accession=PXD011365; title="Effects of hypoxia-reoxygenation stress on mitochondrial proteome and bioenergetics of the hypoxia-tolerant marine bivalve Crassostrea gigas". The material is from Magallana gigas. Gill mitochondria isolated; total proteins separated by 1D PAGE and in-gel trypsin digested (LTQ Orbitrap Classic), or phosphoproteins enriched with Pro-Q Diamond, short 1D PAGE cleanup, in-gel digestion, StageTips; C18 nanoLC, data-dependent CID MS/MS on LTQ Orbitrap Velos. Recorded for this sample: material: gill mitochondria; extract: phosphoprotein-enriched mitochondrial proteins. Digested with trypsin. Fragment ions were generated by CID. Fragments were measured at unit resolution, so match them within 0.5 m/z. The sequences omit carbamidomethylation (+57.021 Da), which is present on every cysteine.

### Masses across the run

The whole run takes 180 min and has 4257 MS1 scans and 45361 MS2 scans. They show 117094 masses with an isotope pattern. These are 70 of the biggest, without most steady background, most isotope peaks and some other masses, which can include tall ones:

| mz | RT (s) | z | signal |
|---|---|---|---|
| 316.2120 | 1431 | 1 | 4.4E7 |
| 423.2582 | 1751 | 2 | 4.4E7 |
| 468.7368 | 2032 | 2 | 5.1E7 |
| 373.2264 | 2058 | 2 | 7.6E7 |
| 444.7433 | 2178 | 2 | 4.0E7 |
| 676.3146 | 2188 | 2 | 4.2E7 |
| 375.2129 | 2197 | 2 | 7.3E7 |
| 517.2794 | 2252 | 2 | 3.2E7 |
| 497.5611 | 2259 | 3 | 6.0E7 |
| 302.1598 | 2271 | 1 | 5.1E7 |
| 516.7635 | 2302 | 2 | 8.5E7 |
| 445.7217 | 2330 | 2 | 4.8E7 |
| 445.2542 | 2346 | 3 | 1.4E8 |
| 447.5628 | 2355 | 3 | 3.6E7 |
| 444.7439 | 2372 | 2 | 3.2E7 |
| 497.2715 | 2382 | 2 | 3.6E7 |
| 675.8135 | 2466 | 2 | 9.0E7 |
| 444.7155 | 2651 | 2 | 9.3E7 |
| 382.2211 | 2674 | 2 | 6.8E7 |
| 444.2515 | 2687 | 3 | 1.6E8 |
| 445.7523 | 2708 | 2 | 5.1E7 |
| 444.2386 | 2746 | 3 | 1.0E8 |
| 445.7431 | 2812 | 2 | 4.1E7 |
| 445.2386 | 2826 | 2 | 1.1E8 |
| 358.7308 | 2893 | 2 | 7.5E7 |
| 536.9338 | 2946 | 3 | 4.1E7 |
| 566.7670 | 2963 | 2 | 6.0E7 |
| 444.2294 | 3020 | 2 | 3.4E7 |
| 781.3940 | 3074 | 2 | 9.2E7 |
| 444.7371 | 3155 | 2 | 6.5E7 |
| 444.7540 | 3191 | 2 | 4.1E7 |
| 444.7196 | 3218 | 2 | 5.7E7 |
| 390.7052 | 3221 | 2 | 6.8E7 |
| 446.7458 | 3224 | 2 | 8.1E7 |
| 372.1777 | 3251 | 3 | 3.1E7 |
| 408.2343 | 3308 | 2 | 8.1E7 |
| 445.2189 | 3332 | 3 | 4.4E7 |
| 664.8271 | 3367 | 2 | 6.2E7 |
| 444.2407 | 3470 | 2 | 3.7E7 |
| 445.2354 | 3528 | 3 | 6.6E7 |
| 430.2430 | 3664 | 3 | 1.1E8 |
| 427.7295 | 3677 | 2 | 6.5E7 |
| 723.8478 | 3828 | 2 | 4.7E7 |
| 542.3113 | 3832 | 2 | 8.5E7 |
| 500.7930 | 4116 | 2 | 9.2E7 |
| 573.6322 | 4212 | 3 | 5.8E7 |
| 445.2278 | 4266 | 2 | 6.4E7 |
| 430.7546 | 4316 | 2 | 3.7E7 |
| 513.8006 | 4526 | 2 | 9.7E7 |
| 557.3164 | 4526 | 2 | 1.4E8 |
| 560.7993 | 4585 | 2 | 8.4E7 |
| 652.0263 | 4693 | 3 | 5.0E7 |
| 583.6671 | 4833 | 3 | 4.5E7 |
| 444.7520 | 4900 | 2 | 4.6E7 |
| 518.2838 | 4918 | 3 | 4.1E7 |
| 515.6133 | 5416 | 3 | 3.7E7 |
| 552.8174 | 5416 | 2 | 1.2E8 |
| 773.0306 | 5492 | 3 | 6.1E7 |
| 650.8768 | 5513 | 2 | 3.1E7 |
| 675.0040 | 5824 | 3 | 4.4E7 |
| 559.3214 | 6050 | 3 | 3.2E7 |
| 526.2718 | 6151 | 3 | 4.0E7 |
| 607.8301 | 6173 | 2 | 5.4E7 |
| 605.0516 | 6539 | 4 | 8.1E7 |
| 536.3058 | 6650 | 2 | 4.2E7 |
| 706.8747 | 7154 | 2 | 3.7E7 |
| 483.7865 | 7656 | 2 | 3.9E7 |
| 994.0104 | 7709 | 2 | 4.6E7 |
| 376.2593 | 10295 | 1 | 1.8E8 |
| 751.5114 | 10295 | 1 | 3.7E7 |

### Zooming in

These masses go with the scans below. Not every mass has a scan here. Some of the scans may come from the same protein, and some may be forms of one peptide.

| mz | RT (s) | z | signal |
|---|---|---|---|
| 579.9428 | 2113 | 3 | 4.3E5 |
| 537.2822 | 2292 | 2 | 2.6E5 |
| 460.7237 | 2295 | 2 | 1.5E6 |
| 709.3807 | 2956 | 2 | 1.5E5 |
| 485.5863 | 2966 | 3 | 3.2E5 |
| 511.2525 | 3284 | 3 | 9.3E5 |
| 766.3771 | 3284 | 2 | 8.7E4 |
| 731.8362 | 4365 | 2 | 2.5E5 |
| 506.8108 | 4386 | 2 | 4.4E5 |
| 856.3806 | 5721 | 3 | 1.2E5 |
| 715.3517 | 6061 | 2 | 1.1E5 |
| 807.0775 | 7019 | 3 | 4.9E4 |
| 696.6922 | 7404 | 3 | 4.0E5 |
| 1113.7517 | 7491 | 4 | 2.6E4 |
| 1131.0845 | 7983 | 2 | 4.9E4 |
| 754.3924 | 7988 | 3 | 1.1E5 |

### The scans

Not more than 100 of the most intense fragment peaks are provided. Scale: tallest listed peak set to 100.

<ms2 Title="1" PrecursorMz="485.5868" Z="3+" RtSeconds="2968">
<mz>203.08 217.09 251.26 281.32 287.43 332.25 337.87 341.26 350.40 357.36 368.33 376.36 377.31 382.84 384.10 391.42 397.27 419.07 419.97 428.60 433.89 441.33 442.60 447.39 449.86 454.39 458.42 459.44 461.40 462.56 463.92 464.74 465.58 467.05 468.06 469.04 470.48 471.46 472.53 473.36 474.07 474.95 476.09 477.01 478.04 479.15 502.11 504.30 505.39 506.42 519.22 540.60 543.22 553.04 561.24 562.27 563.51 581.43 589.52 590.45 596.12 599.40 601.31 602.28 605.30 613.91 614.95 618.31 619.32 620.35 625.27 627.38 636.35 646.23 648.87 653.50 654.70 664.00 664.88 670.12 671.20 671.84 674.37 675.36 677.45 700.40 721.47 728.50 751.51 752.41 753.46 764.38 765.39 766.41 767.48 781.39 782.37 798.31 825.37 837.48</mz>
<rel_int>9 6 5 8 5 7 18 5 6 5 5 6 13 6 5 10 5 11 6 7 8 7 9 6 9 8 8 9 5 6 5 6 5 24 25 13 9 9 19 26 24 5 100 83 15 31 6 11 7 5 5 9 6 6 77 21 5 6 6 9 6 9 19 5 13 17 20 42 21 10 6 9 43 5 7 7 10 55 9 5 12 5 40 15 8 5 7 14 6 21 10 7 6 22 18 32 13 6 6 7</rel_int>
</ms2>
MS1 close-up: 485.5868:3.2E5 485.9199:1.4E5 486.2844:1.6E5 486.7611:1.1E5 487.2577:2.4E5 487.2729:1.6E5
Putative peptide: KFENVYIGYGHK
Posterior probability: 99%
From: Radial spoke head protein 4-like protein A (CGI_10022074, K1RSP5, Magallana gigas)
Peak identities: {"b8 2+": 476.09, "y5": 561.24, "y11 2+": 664.00, "b5": 618.31, "y6": 674.37, "b6": 781.39, "y5 M+1": 562.27, "b5 M+1": 619.32, "b5-NH3": 601.31, "y6 2+": 337.87, "y6 M+1": 675.36, "b6 M+1": 782.37, "y4": 504.30, "b6 2+": 391.42, "y10 2+": 590.45, "b3 2+": 203.08, "y7": 837.48, "y3": 341.26, "b5-NH3 M+1": 602.28, "b4": 519.22}

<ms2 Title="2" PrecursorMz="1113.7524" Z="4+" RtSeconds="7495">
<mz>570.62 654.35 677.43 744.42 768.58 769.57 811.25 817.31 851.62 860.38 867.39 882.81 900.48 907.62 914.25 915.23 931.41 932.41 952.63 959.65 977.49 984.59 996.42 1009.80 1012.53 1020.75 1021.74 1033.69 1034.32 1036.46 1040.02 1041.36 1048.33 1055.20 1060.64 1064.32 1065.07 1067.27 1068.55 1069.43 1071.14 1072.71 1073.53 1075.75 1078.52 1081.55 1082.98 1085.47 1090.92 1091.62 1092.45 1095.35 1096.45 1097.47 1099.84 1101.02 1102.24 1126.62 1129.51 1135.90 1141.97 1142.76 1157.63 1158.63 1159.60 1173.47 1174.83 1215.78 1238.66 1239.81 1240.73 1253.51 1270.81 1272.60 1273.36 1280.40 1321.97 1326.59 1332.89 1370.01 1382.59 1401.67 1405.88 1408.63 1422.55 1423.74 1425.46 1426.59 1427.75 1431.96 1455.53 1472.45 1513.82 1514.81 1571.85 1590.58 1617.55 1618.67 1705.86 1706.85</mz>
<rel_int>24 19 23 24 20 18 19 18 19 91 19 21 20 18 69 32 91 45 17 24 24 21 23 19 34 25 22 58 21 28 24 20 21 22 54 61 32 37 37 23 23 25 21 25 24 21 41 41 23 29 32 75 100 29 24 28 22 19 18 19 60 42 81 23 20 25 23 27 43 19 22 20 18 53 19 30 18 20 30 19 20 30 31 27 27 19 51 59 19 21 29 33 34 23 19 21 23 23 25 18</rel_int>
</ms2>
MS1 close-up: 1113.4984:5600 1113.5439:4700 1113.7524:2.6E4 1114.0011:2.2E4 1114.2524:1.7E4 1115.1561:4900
Putative peptide: YNM(+15.99)DNYNPPQTAPIQEEFPSGPEITEAEDPTVEEENALR picked at isotope +1
Posterior probability: 50%
Competing matches: YNM(+15.99)DNYN(+0.98)PPQTAPIQEEFPSGPEITEAEDPTVEEENALR (confidence 15%); YN(+0.98)M(+15.99)DNYNPPQTAPIQEEFPSGPEITEAEDPTVEEENALR (confidence 10%); YNM(+15.99)DN(+0.98)YNPPQTAPIQEEFPSGPEITEAEDPTVEEENALR (confidence 10%)
The 1 Da shift has two readings: isotope or deamidation.
From: Radial spoke head protein 4-like protein A (CGI_10022074, K1RSP5, Magallana gigas)
Peak identities for the leading candidate: {"b7": 931.41, "y7": 860.38, "y10": 1157.63, "y21 2+": 1141.97, "y9": 1060.64, "y11": 1272.60, "b12 or b25 2+": 1425.46, "b7 M+1": 932.41, "y27 2+": 1513.82, "y13": 1472.45, "y12": 1401.67, "y23 2+": 1280.40, "y22 2+": 1215.78, "y25 2+ or b12-NH3": 1408.63, "y8": 959.65, "y10 M+1": 1158.63, "b10": 1253.51, "b5": 654.35, "b6": 817.31}

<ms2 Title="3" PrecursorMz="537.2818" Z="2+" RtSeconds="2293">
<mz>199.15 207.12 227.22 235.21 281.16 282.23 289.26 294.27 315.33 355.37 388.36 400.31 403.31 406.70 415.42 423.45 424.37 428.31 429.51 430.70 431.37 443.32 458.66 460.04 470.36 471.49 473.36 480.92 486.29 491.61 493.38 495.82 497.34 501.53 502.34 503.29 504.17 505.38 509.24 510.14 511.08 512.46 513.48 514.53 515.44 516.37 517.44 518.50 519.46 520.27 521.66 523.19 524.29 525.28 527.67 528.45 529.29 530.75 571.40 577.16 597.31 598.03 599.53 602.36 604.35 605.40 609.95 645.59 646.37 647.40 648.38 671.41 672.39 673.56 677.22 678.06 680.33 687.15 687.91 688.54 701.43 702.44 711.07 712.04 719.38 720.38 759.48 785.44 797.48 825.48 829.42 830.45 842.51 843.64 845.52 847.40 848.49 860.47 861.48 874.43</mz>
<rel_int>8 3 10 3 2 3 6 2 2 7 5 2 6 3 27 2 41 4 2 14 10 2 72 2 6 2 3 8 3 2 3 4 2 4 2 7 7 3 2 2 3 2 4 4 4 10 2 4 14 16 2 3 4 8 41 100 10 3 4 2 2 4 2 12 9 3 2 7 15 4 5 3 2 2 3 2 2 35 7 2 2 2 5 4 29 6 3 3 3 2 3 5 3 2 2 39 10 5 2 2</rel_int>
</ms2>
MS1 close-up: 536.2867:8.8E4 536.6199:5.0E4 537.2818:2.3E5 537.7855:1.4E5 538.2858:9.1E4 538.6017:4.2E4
Putative peptide: LLQDTDVNR
Posterior probability: 99%
From: Neurobeachin (CGI_10022557, K1QET6, Magallana gigas)
Peak identities: {"precursor-H2O 2+": 528.45, "y7 2+": 424.37, "y7": 847.40, "y6": 719.38, "y7-H2O 2+": 415.42, "b2": 227.22, "y7 M+1": 848.49, "y5": 604.35, "a2": 199.15, "y8 2+": 480.92, "y4": 503.29, "b3": 355.37, "b4": 470.36, "y6 M+1": 720.38, "y2": 289.26, "y7-NH3": 830.45, "y3": 388.36, "b5": 571.40, "y5 M+1": 605.40, "y4-NH3": 486.29, "b7": 785.44, "y7-H2O": 829.42, "y6-H2O": 701.43, "b4 M+1": 471.49}

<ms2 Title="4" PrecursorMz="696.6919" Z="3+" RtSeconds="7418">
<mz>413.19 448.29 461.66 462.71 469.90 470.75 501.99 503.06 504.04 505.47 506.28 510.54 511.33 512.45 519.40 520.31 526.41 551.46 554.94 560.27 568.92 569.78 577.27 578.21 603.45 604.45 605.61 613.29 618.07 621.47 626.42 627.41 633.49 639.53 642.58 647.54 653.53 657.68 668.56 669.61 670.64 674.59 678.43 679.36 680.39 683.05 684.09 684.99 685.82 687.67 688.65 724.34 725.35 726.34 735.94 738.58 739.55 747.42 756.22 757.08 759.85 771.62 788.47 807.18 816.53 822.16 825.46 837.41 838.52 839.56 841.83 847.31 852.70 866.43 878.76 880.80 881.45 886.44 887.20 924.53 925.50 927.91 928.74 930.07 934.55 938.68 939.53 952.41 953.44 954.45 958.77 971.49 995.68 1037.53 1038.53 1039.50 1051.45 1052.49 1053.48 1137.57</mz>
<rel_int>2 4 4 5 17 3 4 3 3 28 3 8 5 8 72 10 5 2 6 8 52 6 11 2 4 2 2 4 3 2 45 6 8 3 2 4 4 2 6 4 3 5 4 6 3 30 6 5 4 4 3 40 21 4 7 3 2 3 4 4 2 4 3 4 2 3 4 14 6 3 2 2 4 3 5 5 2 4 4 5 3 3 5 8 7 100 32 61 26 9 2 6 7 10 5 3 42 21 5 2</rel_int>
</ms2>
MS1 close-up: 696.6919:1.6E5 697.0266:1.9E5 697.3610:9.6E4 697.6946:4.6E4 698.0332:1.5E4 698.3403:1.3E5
Putative peptide: VLDERPNNVVDIFEDVSK
Posterior probability: 99%
From: Radial spoke head protein 4-like protein A (CGI_10022074, K1RSP5, Magallana gigas)
Peak identities: {"y16 2+": 938.68, "b9 2+": 519.40, "y8": 952.41, "b10 2+": 568.92, "b11 2+": 626.42, "y9": 1051.45, "y6": 724.34, "b12 2+": 683.05, "y8 M+1": 953.44, "y6 M+1": 725.35, "y9 M+1": 1052.49, "b8 2+": 469.90, "y7": 837.41, "y5": 577.27, "b9": 1037.53, "b9-H2O 2+": 510.54, "y7 M+1": 838.52, "b9 M+1": 1038.53, "b5": 613.29, "y4": 448.29, "y5 M+1": 578.21}

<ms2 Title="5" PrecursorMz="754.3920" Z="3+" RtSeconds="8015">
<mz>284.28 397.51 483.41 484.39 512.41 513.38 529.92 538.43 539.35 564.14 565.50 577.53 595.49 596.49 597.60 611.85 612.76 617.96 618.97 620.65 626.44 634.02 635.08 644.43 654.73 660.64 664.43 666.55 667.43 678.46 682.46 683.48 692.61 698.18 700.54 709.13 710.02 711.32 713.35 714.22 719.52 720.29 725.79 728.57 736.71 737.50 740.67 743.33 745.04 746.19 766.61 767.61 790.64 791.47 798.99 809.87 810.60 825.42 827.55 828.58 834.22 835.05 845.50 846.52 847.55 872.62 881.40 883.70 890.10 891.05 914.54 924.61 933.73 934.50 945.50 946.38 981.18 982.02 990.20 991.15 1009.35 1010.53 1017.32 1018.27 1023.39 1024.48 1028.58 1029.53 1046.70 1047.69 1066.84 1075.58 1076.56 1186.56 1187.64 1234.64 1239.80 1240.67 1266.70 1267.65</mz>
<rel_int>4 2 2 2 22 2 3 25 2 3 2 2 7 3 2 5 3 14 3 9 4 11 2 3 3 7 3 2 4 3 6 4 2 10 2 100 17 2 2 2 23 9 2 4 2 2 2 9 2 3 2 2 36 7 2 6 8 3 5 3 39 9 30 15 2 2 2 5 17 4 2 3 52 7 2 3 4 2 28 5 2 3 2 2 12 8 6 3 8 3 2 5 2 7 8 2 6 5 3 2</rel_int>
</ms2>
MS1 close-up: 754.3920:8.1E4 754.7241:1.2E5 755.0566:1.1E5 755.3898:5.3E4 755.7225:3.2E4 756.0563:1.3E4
Putative peptide: LDAPVVSYPPFPGNEINYLR
Posterior probability: 99%
From: Radial spoke head protein 4-like protein A (CGI_10022074, K1RSP5, Magallana gigas)
Peak identities: {"y12 2+": 709.13, "y14 2+": 834.22, "y13 2+": 790.64, "b8": 845.50, "y9 2+": 538.43, "b8 M+1": 846.52, "b6": 595.49, "b11": 1186.56, "b7": 682.46, "y10 2+": 611.85, "y9": 1075.58, "b7-H2O": 664.43, "y5": 678.46, "b6 M+1": 596.49, "y9 M+1": 1076.56}

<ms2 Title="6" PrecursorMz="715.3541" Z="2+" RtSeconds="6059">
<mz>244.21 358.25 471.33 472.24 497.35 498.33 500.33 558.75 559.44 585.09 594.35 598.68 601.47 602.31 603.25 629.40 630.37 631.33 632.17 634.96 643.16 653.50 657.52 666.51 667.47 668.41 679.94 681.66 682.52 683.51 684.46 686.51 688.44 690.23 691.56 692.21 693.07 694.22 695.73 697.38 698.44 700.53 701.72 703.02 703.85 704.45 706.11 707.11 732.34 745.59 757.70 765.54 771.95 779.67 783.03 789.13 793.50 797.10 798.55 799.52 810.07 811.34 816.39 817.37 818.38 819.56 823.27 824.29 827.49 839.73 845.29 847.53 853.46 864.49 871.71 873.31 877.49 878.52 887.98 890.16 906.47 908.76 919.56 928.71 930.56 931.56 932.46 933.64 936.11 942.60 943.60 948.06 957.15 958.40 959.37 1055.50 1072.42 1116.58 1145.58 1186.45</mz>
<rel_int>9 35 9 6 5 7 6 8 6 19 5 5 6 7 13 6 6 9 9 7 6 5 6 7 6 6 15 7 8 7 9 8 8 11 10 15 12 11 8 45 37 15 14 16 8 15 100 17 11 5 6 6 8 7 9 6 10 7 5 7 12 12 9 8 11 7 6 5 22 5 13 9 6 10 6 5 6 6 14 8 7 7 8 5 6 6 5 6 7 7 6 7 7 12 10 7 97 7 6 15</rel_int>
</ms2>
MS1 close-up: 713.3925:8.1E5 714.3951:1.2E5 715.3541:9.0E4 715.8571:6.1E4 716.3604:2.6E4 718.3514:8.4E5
Putative peptide: (+42.01)-TDVNMELNINPK
Posterior probability: 99%
From: Radial spoke head protein 4-like protein A (CGI_10022074, K1RSP5, Magallana gigas)
Peak identities: {"precursor-H2O 2+": 706.11, "y9 or b9": 1072.42, "y3 or b3": 358.25, "y7": 827.49, "b5-H2O or y5": 585.09, "b10": 1186.45, "b5": 603.25, "b7": 845.29, "y8": 958.40, "b6": 732.34, "y2": 244.21, "y4": 471.33}

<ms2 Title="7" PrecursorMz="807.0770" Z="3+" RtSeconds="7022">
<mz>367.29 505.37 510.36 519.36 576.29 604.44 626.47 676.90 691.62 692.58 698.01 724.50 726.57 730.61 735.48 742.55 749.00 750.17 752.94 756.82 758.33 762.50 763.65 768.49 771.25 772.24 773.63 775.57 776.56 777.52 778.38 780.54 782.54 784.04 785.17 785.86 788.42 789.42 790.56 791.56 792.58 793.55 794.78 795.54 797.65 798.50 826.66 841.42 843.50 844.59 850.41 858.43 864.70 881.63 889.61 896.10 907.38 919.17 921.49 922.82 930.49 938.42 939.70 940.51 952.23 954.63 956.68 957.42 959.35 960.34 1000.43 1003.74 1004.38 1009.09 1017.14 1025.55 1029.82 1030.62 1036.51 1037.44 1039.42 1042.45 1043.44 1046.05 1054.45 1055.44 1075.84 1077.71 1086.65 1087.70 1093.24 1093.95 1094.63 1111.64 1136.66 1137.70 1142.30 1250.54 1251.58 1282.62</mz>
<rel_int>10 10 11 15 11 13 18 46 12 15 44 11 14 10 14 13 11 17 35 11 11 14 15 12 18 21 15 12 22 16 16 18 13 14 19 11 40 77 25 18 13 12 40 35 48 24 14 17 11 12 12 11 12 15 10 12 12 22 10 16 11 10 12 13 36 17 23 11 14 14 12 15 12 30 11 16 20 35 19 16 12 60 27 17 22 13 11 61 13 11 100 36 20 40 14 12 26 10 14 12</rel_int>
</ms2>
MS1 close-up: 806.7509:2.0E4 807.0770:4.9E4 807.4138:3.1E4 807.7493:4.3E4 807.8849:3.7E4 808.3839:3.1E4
Putative peptide: VLDERPNNVVDIFEDVSKDSK picked at isotope +1
Posterior probability: 99%
From: Radial spoke head protein 4-like protein A (CGI_10022074, K1RSP5, Magallana gigas)
Peak identities: {"b19 2+": 1093.24, "y14 2+": 797.65, "y18 3+": 698.01, "y9": 1054.45, "b11 2+": 626.47, "y18 2+": 1046.05, "b11": 1251.58, "b10 or b20 2+": 1136.66, "y9 M+1": 1055.44, "y8": 907.38, "y11": 1282.62, "y12 2+": 691.62, "b8-NH3": 921.49, "b8": 938.42}

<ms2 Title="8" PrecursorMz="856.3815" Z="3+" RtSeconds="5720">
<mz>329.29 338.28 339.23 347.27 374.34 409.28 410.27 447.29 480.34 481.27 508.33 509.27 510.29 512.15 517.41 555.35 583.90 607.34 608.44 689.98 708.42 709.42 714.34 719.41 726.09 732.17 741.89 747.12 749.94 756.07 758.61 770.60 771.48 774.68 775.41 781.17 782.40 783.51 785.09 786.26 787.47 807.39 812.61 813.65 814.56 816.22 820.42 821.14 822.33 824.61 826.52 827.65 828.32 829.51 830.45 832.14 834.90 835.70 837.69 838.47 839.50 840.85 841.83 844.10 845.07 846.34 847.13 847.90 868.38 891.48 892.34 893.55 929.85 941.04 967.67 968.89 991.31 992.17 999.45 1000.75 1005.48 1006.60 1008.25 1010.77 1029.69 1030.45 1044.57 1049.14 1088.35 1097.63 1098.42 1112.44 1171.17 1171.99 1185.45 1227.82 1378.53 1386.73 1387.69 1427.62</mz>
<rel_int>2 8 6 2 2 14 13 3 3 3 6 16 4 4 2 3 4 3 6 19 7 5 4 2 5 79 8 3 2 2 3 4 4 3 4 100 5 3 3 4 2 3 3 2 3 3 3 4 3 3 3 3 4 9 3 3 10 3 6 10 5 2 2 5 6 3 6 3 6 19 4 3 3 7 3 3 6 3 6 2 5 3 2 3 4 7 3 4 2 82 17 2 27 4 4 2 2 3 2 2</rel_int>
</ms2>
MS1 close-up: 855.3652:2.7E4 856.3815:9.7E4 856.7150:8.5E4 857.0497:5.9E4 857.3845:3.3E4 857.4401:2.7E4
Putative peptide: ILFPDTVGCADPDICERECGSR
Posterior probability: 99%
From: Sodium/glucose cotransporter (Q5QGY5, Magallana gigas)
Peak identities: {"y20 3+": 781.17, "y19 2+": 1097.63, "y19 3+": 732.17, "y20 2+": 1171.17, "y11 2+": 689.98, "y15 2+": 891.48, "y11": 1378.53, "b3": 374.34}

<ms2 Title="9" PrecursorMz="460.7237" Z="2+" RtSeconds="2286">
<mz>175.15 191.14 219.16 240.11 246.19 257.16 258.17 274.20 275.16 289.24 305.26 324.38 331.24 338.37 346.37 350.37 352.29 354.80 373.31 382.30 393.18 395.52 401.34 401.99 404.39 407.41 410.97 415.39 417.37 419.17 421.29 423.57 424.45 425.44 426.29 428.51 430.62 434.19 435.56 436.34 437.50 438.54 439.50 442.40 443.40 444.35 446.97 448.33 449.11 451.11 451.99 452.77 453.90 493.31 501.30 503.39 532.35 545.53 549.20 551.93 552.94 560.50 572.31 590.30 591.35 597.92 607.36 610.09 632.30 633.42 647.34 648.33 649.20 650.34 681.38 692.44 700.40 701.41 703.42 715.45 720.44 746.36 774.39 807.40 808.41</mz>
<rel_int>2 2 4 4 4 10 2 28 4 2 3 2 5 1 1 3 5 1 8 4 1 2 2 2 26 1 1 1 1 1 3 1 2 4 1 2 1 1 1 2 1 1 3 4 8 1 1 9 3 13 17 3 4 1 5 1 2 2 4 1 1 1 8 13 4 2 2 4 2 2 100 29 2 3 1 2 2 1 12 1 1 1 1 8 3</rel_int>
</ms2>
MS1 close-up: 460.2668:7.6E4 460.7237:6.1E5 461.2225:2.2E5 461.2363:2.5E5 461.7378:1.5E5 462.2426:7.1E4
Putative peptide: ICGPGFNR
Posterior probability: 99%
From: Large ribosomal subunit protein uL1 (A0A8W8MU73, Magallana gigas)
Peak identities: {"y6": 647.34, "y6 M+1": 648.33, "b2": 274.20, "y7 2+": 404.39, "precursor-H2O 2+": 451.99, "y5": 590.30, "b2-NH3": 257.16, "y5-H2O": 572.31, "y7": 807.40, "b3": 331.24, "y5 M+1": 591.35, "a2": 246.19, "y7 M+1": 808.41, "y2": 289.24, "b6": 632.30}

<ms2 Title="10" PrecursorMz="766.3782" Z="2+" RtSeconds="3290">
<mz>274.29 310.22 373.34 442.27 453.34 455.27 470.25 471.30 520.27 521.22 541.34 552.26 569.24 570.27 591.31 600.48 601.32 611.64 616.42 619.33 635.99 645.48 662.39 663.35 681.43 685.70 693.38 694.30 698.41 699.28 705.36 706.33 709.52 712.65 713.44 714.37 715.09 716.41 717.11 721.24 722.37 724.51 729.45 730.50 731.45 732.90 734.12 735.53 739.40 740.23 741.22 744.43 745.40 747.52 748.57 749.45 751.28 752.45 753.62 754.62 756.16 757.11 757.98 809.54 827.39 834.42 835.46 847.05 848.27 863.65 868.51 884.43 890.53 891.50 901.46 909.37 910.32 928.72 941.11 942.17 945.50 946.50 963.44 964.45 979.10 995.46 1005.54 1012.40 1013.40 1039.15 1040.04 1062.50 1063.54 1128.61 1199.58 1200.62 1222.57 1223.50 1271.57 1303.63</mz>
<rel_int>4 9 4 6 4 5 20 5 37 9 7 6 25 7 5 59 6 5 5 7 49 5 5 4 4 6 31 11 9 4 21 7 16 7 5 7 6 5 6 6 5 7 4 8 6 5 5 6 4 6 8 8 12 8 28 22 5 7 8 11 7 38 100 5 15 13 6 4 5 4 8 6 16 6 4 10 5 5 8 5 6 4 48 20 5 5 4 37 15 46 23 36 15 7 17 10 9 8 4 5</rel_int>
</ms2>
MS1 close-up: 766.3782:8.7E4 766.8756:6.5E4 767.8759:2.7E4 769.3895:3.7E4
Putative peptide: NFAHVEEGQPIYK
Posterior probability: 99%
From: Sodium/glucose cotransporter (Q5QGY5, Magallana gigas)
Peak identities: {"y10 2+": 600.48, "y11 2+": 635.99, "y8": 963.44, "precursor-H2O 2+": 757.11, "y4": 520.27, "b9": 1012.40, "y9": 1062.50, "b12 2+": 693.38, "b5": 569.24, "y6": 705.36, "b4": 470.25, "y8 M+1": 964.45, "y10": 1199.58, "y12 2+": 709.52, "b9 M+1": 1013.40, "b7": 827.39, "y9 M+1": 1063.54, "y7": 834.42, "y10 M+1": 1200.62, "b11": 1222.57, "y2": 310.22, "b6": 698.41, "y4 M+1": 521.22, "b11 M+1": 1223.50, "b5 M+1": 570.27, "y6 M+1": 706.33, "a5": 541.34, "y8-H2O": 945.50, "b8": 884.43, "a4": 442.27, "b5-NH3": 552.26, "y7 M+1": 835.46, "b9-NH3": 995.46, "b4 M+1": 471.30, "b6 M+1": 699.28}

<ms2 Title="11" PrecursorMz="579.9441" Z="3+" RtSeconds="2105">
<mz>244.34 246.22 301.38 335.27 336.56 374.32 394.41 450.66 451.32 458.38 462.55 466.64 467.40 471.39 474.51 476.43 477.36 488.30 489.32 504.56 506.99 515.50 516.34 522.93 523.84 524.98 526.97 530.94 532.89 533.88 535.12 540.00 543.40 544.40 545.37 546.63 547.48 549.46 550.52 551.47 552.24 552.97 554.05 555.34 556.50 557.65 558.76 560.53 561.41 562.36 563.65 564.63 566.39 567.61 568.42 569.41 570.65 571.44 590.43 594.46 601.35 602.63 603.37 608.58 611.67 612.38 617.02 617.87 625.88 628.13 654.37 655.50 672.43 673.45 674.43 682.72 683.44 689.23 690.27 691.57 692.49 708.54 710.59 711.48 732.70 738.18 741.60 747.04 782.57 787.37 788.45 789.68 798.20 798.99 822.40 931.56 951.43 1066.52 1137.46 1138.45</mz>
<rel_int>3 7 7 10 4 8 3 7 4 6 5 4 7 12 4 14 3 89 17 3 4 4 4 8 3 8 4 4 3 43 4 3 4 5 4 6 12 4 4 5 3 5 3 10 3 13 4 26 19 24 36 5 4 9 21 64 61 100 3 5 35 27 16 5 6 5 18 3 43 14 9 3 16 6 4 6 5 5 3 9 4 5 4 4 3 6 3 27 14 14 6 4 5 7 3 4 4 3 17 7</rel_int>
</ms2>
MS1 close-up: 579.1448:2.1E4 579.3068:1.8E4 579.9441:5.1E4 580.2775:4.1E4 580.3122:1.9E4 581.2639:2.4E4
Putative peptide: AALEHGENEDAINQAR
Posterior probability: 99%
From: Neurobeachin (CGI_10022557, K1QET6, Magallana gigas)
Peak identities: {"y10-H2O 2+": 571.44, "y4": 488.30, "b11 2+": 569.41, "b10 2+": 533.88, "b12 2+": 625.88, "y5": 601.35, "b14 2+": 747.04, "b12-H2O 2+": 617.02, "y4 M+1": 489.32, "b11": 1137.46, "y6": 672.43, "b9 2+": 476.43, "b15 2+": 782.57, "y7": 787.37, "y6-H2O": 654.37, "y3": 374.32, "y2": 246.22, "b11 M+1": 1138.45, "y6 M+1": 673.45, "y7 M+1": 788.45, "b9": 951.43, "b8": 822.40, "y6-H2O M+1": 655.50, "b10": 1066.52}

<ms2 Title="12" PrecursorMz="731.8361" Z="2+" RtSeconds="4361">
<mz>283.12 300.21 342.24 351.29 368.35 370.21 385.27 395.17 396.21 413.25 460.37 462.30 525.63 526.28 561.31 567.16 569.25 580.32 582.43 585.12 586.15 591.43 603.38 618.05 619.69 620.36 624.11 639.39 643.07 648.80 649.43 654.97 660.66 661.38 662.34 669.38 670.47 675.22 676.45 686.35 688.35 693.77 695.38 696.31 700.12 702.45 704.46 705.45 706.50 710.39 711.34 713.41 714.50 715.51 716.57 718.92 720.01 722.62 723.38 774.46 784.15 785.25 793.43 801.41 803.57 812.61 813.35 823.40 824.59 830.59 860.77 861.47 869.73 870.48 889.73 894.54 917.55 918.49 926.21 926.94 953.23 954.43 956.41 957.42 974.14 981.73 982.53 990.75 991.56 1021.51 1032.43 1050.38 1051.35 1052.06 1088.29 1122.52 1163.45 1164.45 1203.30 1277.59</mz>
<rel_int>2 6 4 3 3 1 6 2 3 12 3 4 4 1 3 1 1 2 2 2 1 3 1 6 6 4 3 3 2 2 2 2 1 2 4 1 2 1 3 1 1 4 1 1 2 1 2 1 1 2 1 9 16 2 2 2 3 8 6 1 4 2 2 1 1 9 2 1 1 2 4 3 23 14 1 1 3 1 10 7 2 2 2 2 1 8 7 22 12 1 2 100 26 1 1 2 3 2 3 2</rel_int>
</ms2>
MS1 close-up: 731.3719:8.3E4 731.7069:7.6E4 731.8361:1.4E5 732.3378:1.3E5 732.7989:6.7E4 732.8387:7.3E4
Putative peptide: ANNLPCMTADDLK
Posterior probability: 99%
From: Large ribosomal subunit protein uL1 (A0A8W8MU73, Magallana gigas)
Peak identities: {"y9": 1050.38, "y9 M+1": 1051.35, "b4": 413.25, "a4": 385.27, "b3": 300.21, "y6": 662.34, "y11 2+": 639.39, "b4-NH3": 396.21, "y10": 1163.45, "b11": 1203.30, "y5": 561.31, "b4-H2O": 395.17, "y10 M+1": 1164.45}

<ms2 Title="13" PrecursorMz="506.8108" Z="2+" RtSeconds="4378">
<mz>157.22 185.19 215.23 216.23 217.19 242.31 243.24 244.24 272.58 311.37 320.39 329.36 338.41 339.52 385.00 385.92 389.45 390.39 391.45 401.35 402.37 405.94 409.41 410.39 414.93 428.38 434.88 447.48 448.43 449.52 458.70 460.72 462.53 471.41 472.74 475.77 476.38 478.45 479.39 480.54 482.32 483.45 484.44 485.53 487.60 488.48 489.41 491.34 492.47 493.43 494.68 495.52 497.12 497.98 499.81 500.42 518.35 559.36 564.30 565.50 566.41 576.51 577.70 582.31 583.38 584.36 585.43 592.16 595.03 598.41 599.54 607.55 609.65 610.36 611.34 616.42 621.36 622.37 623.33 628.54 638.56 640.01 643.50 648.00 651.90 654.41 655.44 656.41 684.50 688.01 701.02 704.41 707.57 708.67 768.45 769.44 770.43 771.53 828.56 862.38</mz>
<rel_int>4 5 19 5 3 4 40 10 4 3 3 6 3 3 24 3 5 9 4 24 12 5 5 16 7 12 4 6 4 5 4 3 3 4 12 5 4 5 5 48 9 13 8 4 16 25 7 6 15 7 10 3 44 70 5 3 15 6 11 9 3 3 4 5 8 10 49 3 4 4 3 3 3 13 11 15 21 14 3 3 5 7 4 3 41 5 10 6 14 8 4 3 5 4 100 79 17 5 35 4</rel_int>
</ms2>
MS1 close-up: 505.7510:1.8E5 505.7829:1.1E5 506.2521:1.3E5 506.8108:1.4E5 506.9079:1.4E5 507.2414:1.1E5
Putative peptide: ALGSVSPLLR
Posterior probability: 99%
From: Neurobeachin (CGI_10022557, K1QET6, Magallana gigas)
Peak identities: {"precursor-H2O 2+": 497.98, "y5": 585.43, "y8": 828.56, "y3": 401.35, "y6": 684.50, "b5": 428.38, "a7": 584.36, "b2": 185.19}

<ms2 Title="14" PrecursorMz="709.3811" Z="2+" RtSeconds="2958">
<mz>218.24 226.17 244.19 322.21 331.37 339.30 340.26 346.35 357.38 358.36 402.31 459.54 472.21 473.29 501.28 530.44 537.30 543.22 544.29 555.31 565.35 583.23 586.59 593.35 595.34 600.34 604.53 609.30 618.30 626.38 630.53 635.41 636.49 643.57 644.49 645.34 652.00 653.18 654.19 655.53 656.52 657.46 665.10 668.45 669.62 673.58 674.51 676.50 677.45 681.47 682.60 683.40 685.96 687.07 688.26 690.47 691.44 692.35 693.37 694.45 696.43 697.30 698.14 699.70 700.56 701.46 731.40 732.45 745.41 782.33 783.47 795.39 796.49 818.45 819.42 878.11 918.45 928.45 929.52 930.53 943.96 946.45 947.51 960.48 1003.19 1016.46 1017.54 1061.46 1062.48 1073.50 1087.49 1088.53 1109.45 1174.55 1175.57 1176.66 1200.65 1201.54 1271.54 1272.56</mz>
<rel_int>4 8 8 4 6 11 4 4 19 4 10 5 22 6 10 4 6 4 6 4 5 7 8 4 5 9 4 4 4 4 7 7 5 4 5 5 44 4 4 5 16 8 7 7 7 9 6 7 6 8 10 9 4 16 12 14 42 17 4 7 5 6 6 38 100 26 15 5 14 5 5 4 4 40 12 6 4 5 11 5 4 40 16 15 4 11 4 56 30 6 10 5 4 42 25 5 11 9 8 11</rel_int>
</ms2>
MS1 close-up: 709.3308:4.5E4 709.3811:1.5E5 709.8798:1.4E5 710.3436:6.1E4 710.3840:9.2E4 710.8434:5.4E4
Putative peptide: DKLDQSTEVALAK
Posterior probability: 99%
From: Radial spoke head protein 4-like protein A (CGI_10022074, K1RSP5, Magallana gigas)
Peak identities: {"precursor-H2O 2+": 700.56, "y10": 1061.46, "y12 2+": 652.00, "y11": 1174.55, "y9": 946.45, "y8": 818.45, "y10 M+1": 1062.48, "y11 M+1": 1175.57, "b4": 472.21, "y7-H2O 2+ or b3": 357.38, "y9 M+1": 947.51, "y7": 731.40, "y8 M+1": 819.42, "y9-NH3": 929.52, "b9": 1016.46, "b3-H2O": 339.30, "b11": 1200.65, "b10": 1087.49, "y5": 501.28, "y4": 402.31, "b5": 600.34, "b11 M+1": 1201.54, "b2": 244.19, "b12": 1271.54, "b2-H2O": 226.17, "b5-NH3": 583.23, "b4 M+1": 473.29, "y9-NH3 M+1": 930.53, "y7 M+1": 732.45, "b10 M+1": 1088.53, "y9-H2O": 928.45, "b9 M+1": 1017.54, "y2": 218.24}

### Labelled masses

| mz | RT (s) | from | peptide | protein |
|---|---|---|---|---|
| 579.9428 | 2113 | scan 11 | AALEHGENEDAINQAR | Neurobeachin (K1QET6) |
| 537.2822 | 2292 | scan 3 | LLQDTDVNR | Neurobeachin (K1QET6) |
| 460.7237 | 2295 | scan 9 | ICGPGFNR | Large ribosomal subunit protein uL1 (A0A8W8MU73) |
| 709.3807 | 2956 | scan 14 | DKLDQSTEVALAK | Radial spoke head protein 4-like protein A (K1RSP5) |
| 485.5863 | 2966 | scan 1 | KFENVYIGYGHK | Radial spoke head protein 4-like protein A (K1RSP5) |
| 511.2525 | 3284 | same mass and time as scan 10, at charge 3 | NFAHVEEGQPIYK | Sodium/glucose cotransporter (Q5QGY5) |
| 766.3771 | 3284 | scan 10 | NFAHVEEGQPIYK | Sodium/glucose cotransporter (Q5QGY5) |
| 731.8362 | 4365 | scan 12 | ANNLPCMTADDLK | Large ribosomal subunit protein uL1 (A0A8W8MU73) |
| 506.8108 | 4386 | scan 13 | ALGSVSPLLR | Neurobeachin (K1QET6) |
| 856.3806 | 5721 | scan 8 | ILFPDTVGCADPDICERECGSR | Sodium/glucose cotransporter (Q5QGY5) |
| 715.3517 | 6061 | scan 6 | (+42.01)-TDVNMELNINPK | Radial spoke head protein 4-like protein A (K1RSP5) |
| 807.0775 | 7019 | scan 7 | VLDERPNNVVDIFEDVSKDSK picked at isotope +1 | Radial spoke head protein 4-like protein A (K1RSP5) |
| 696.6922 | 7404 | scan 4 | VLDERPNNVVDIFEDVSK | Radial spoke head protein 4-like protein A (K1RSP5) |
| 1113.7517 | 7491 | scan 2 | YNM(+15.99)DNYNPPQTAPIQEEFPSGPEITEAEDPTVEEENALR picked at isotope +1 (uncertain) | Radial spoke head protein 4-like protein A (K1RSP5) |
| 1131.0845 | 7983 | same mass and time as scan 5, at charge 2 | LDAPVVSYPPFPGNEINYLR | Radial spoke head protein 4-like protein A (K1RSP5) |
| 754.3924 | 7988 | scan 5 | LDAPVVSYPPFPGNEINYLR | Radial spoke head protein 4-like protein A (K1RSP5) |

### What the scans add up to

- Scans 1, 2, 4, 5, 6, 7 and 14: 7 peptides of Radial spoke head protein 4-like protein A (CGI_10022074, K1RSP5, Magallana gigas). These scans cover residues 2-13, 46-66, 79-91, 277-296 and 468-518 of its 543 residues.
- Scans 3, 11 and 13: 3 peptides of Neurobeachin (CGI_10022557, K1QET6, Magallana gigas). These scans cover residues 1345-1353, 1811-1820 and 2017-2032 of its 2165 residues.
- Scans 8 and 10: 2 peptides of Sodium/glucose cotransporter (Q5QGY5, Magallana gigas). These scans cover residues 324-345 and 579-591 of its 653 residues.
- Scans 9 and 12: 2 peptides of Large ribosomal subunit protein uL1 (A0A8W8MU73, Magallana gigas). These scans cover residues 78-90 and 122-129 of its 216 residues.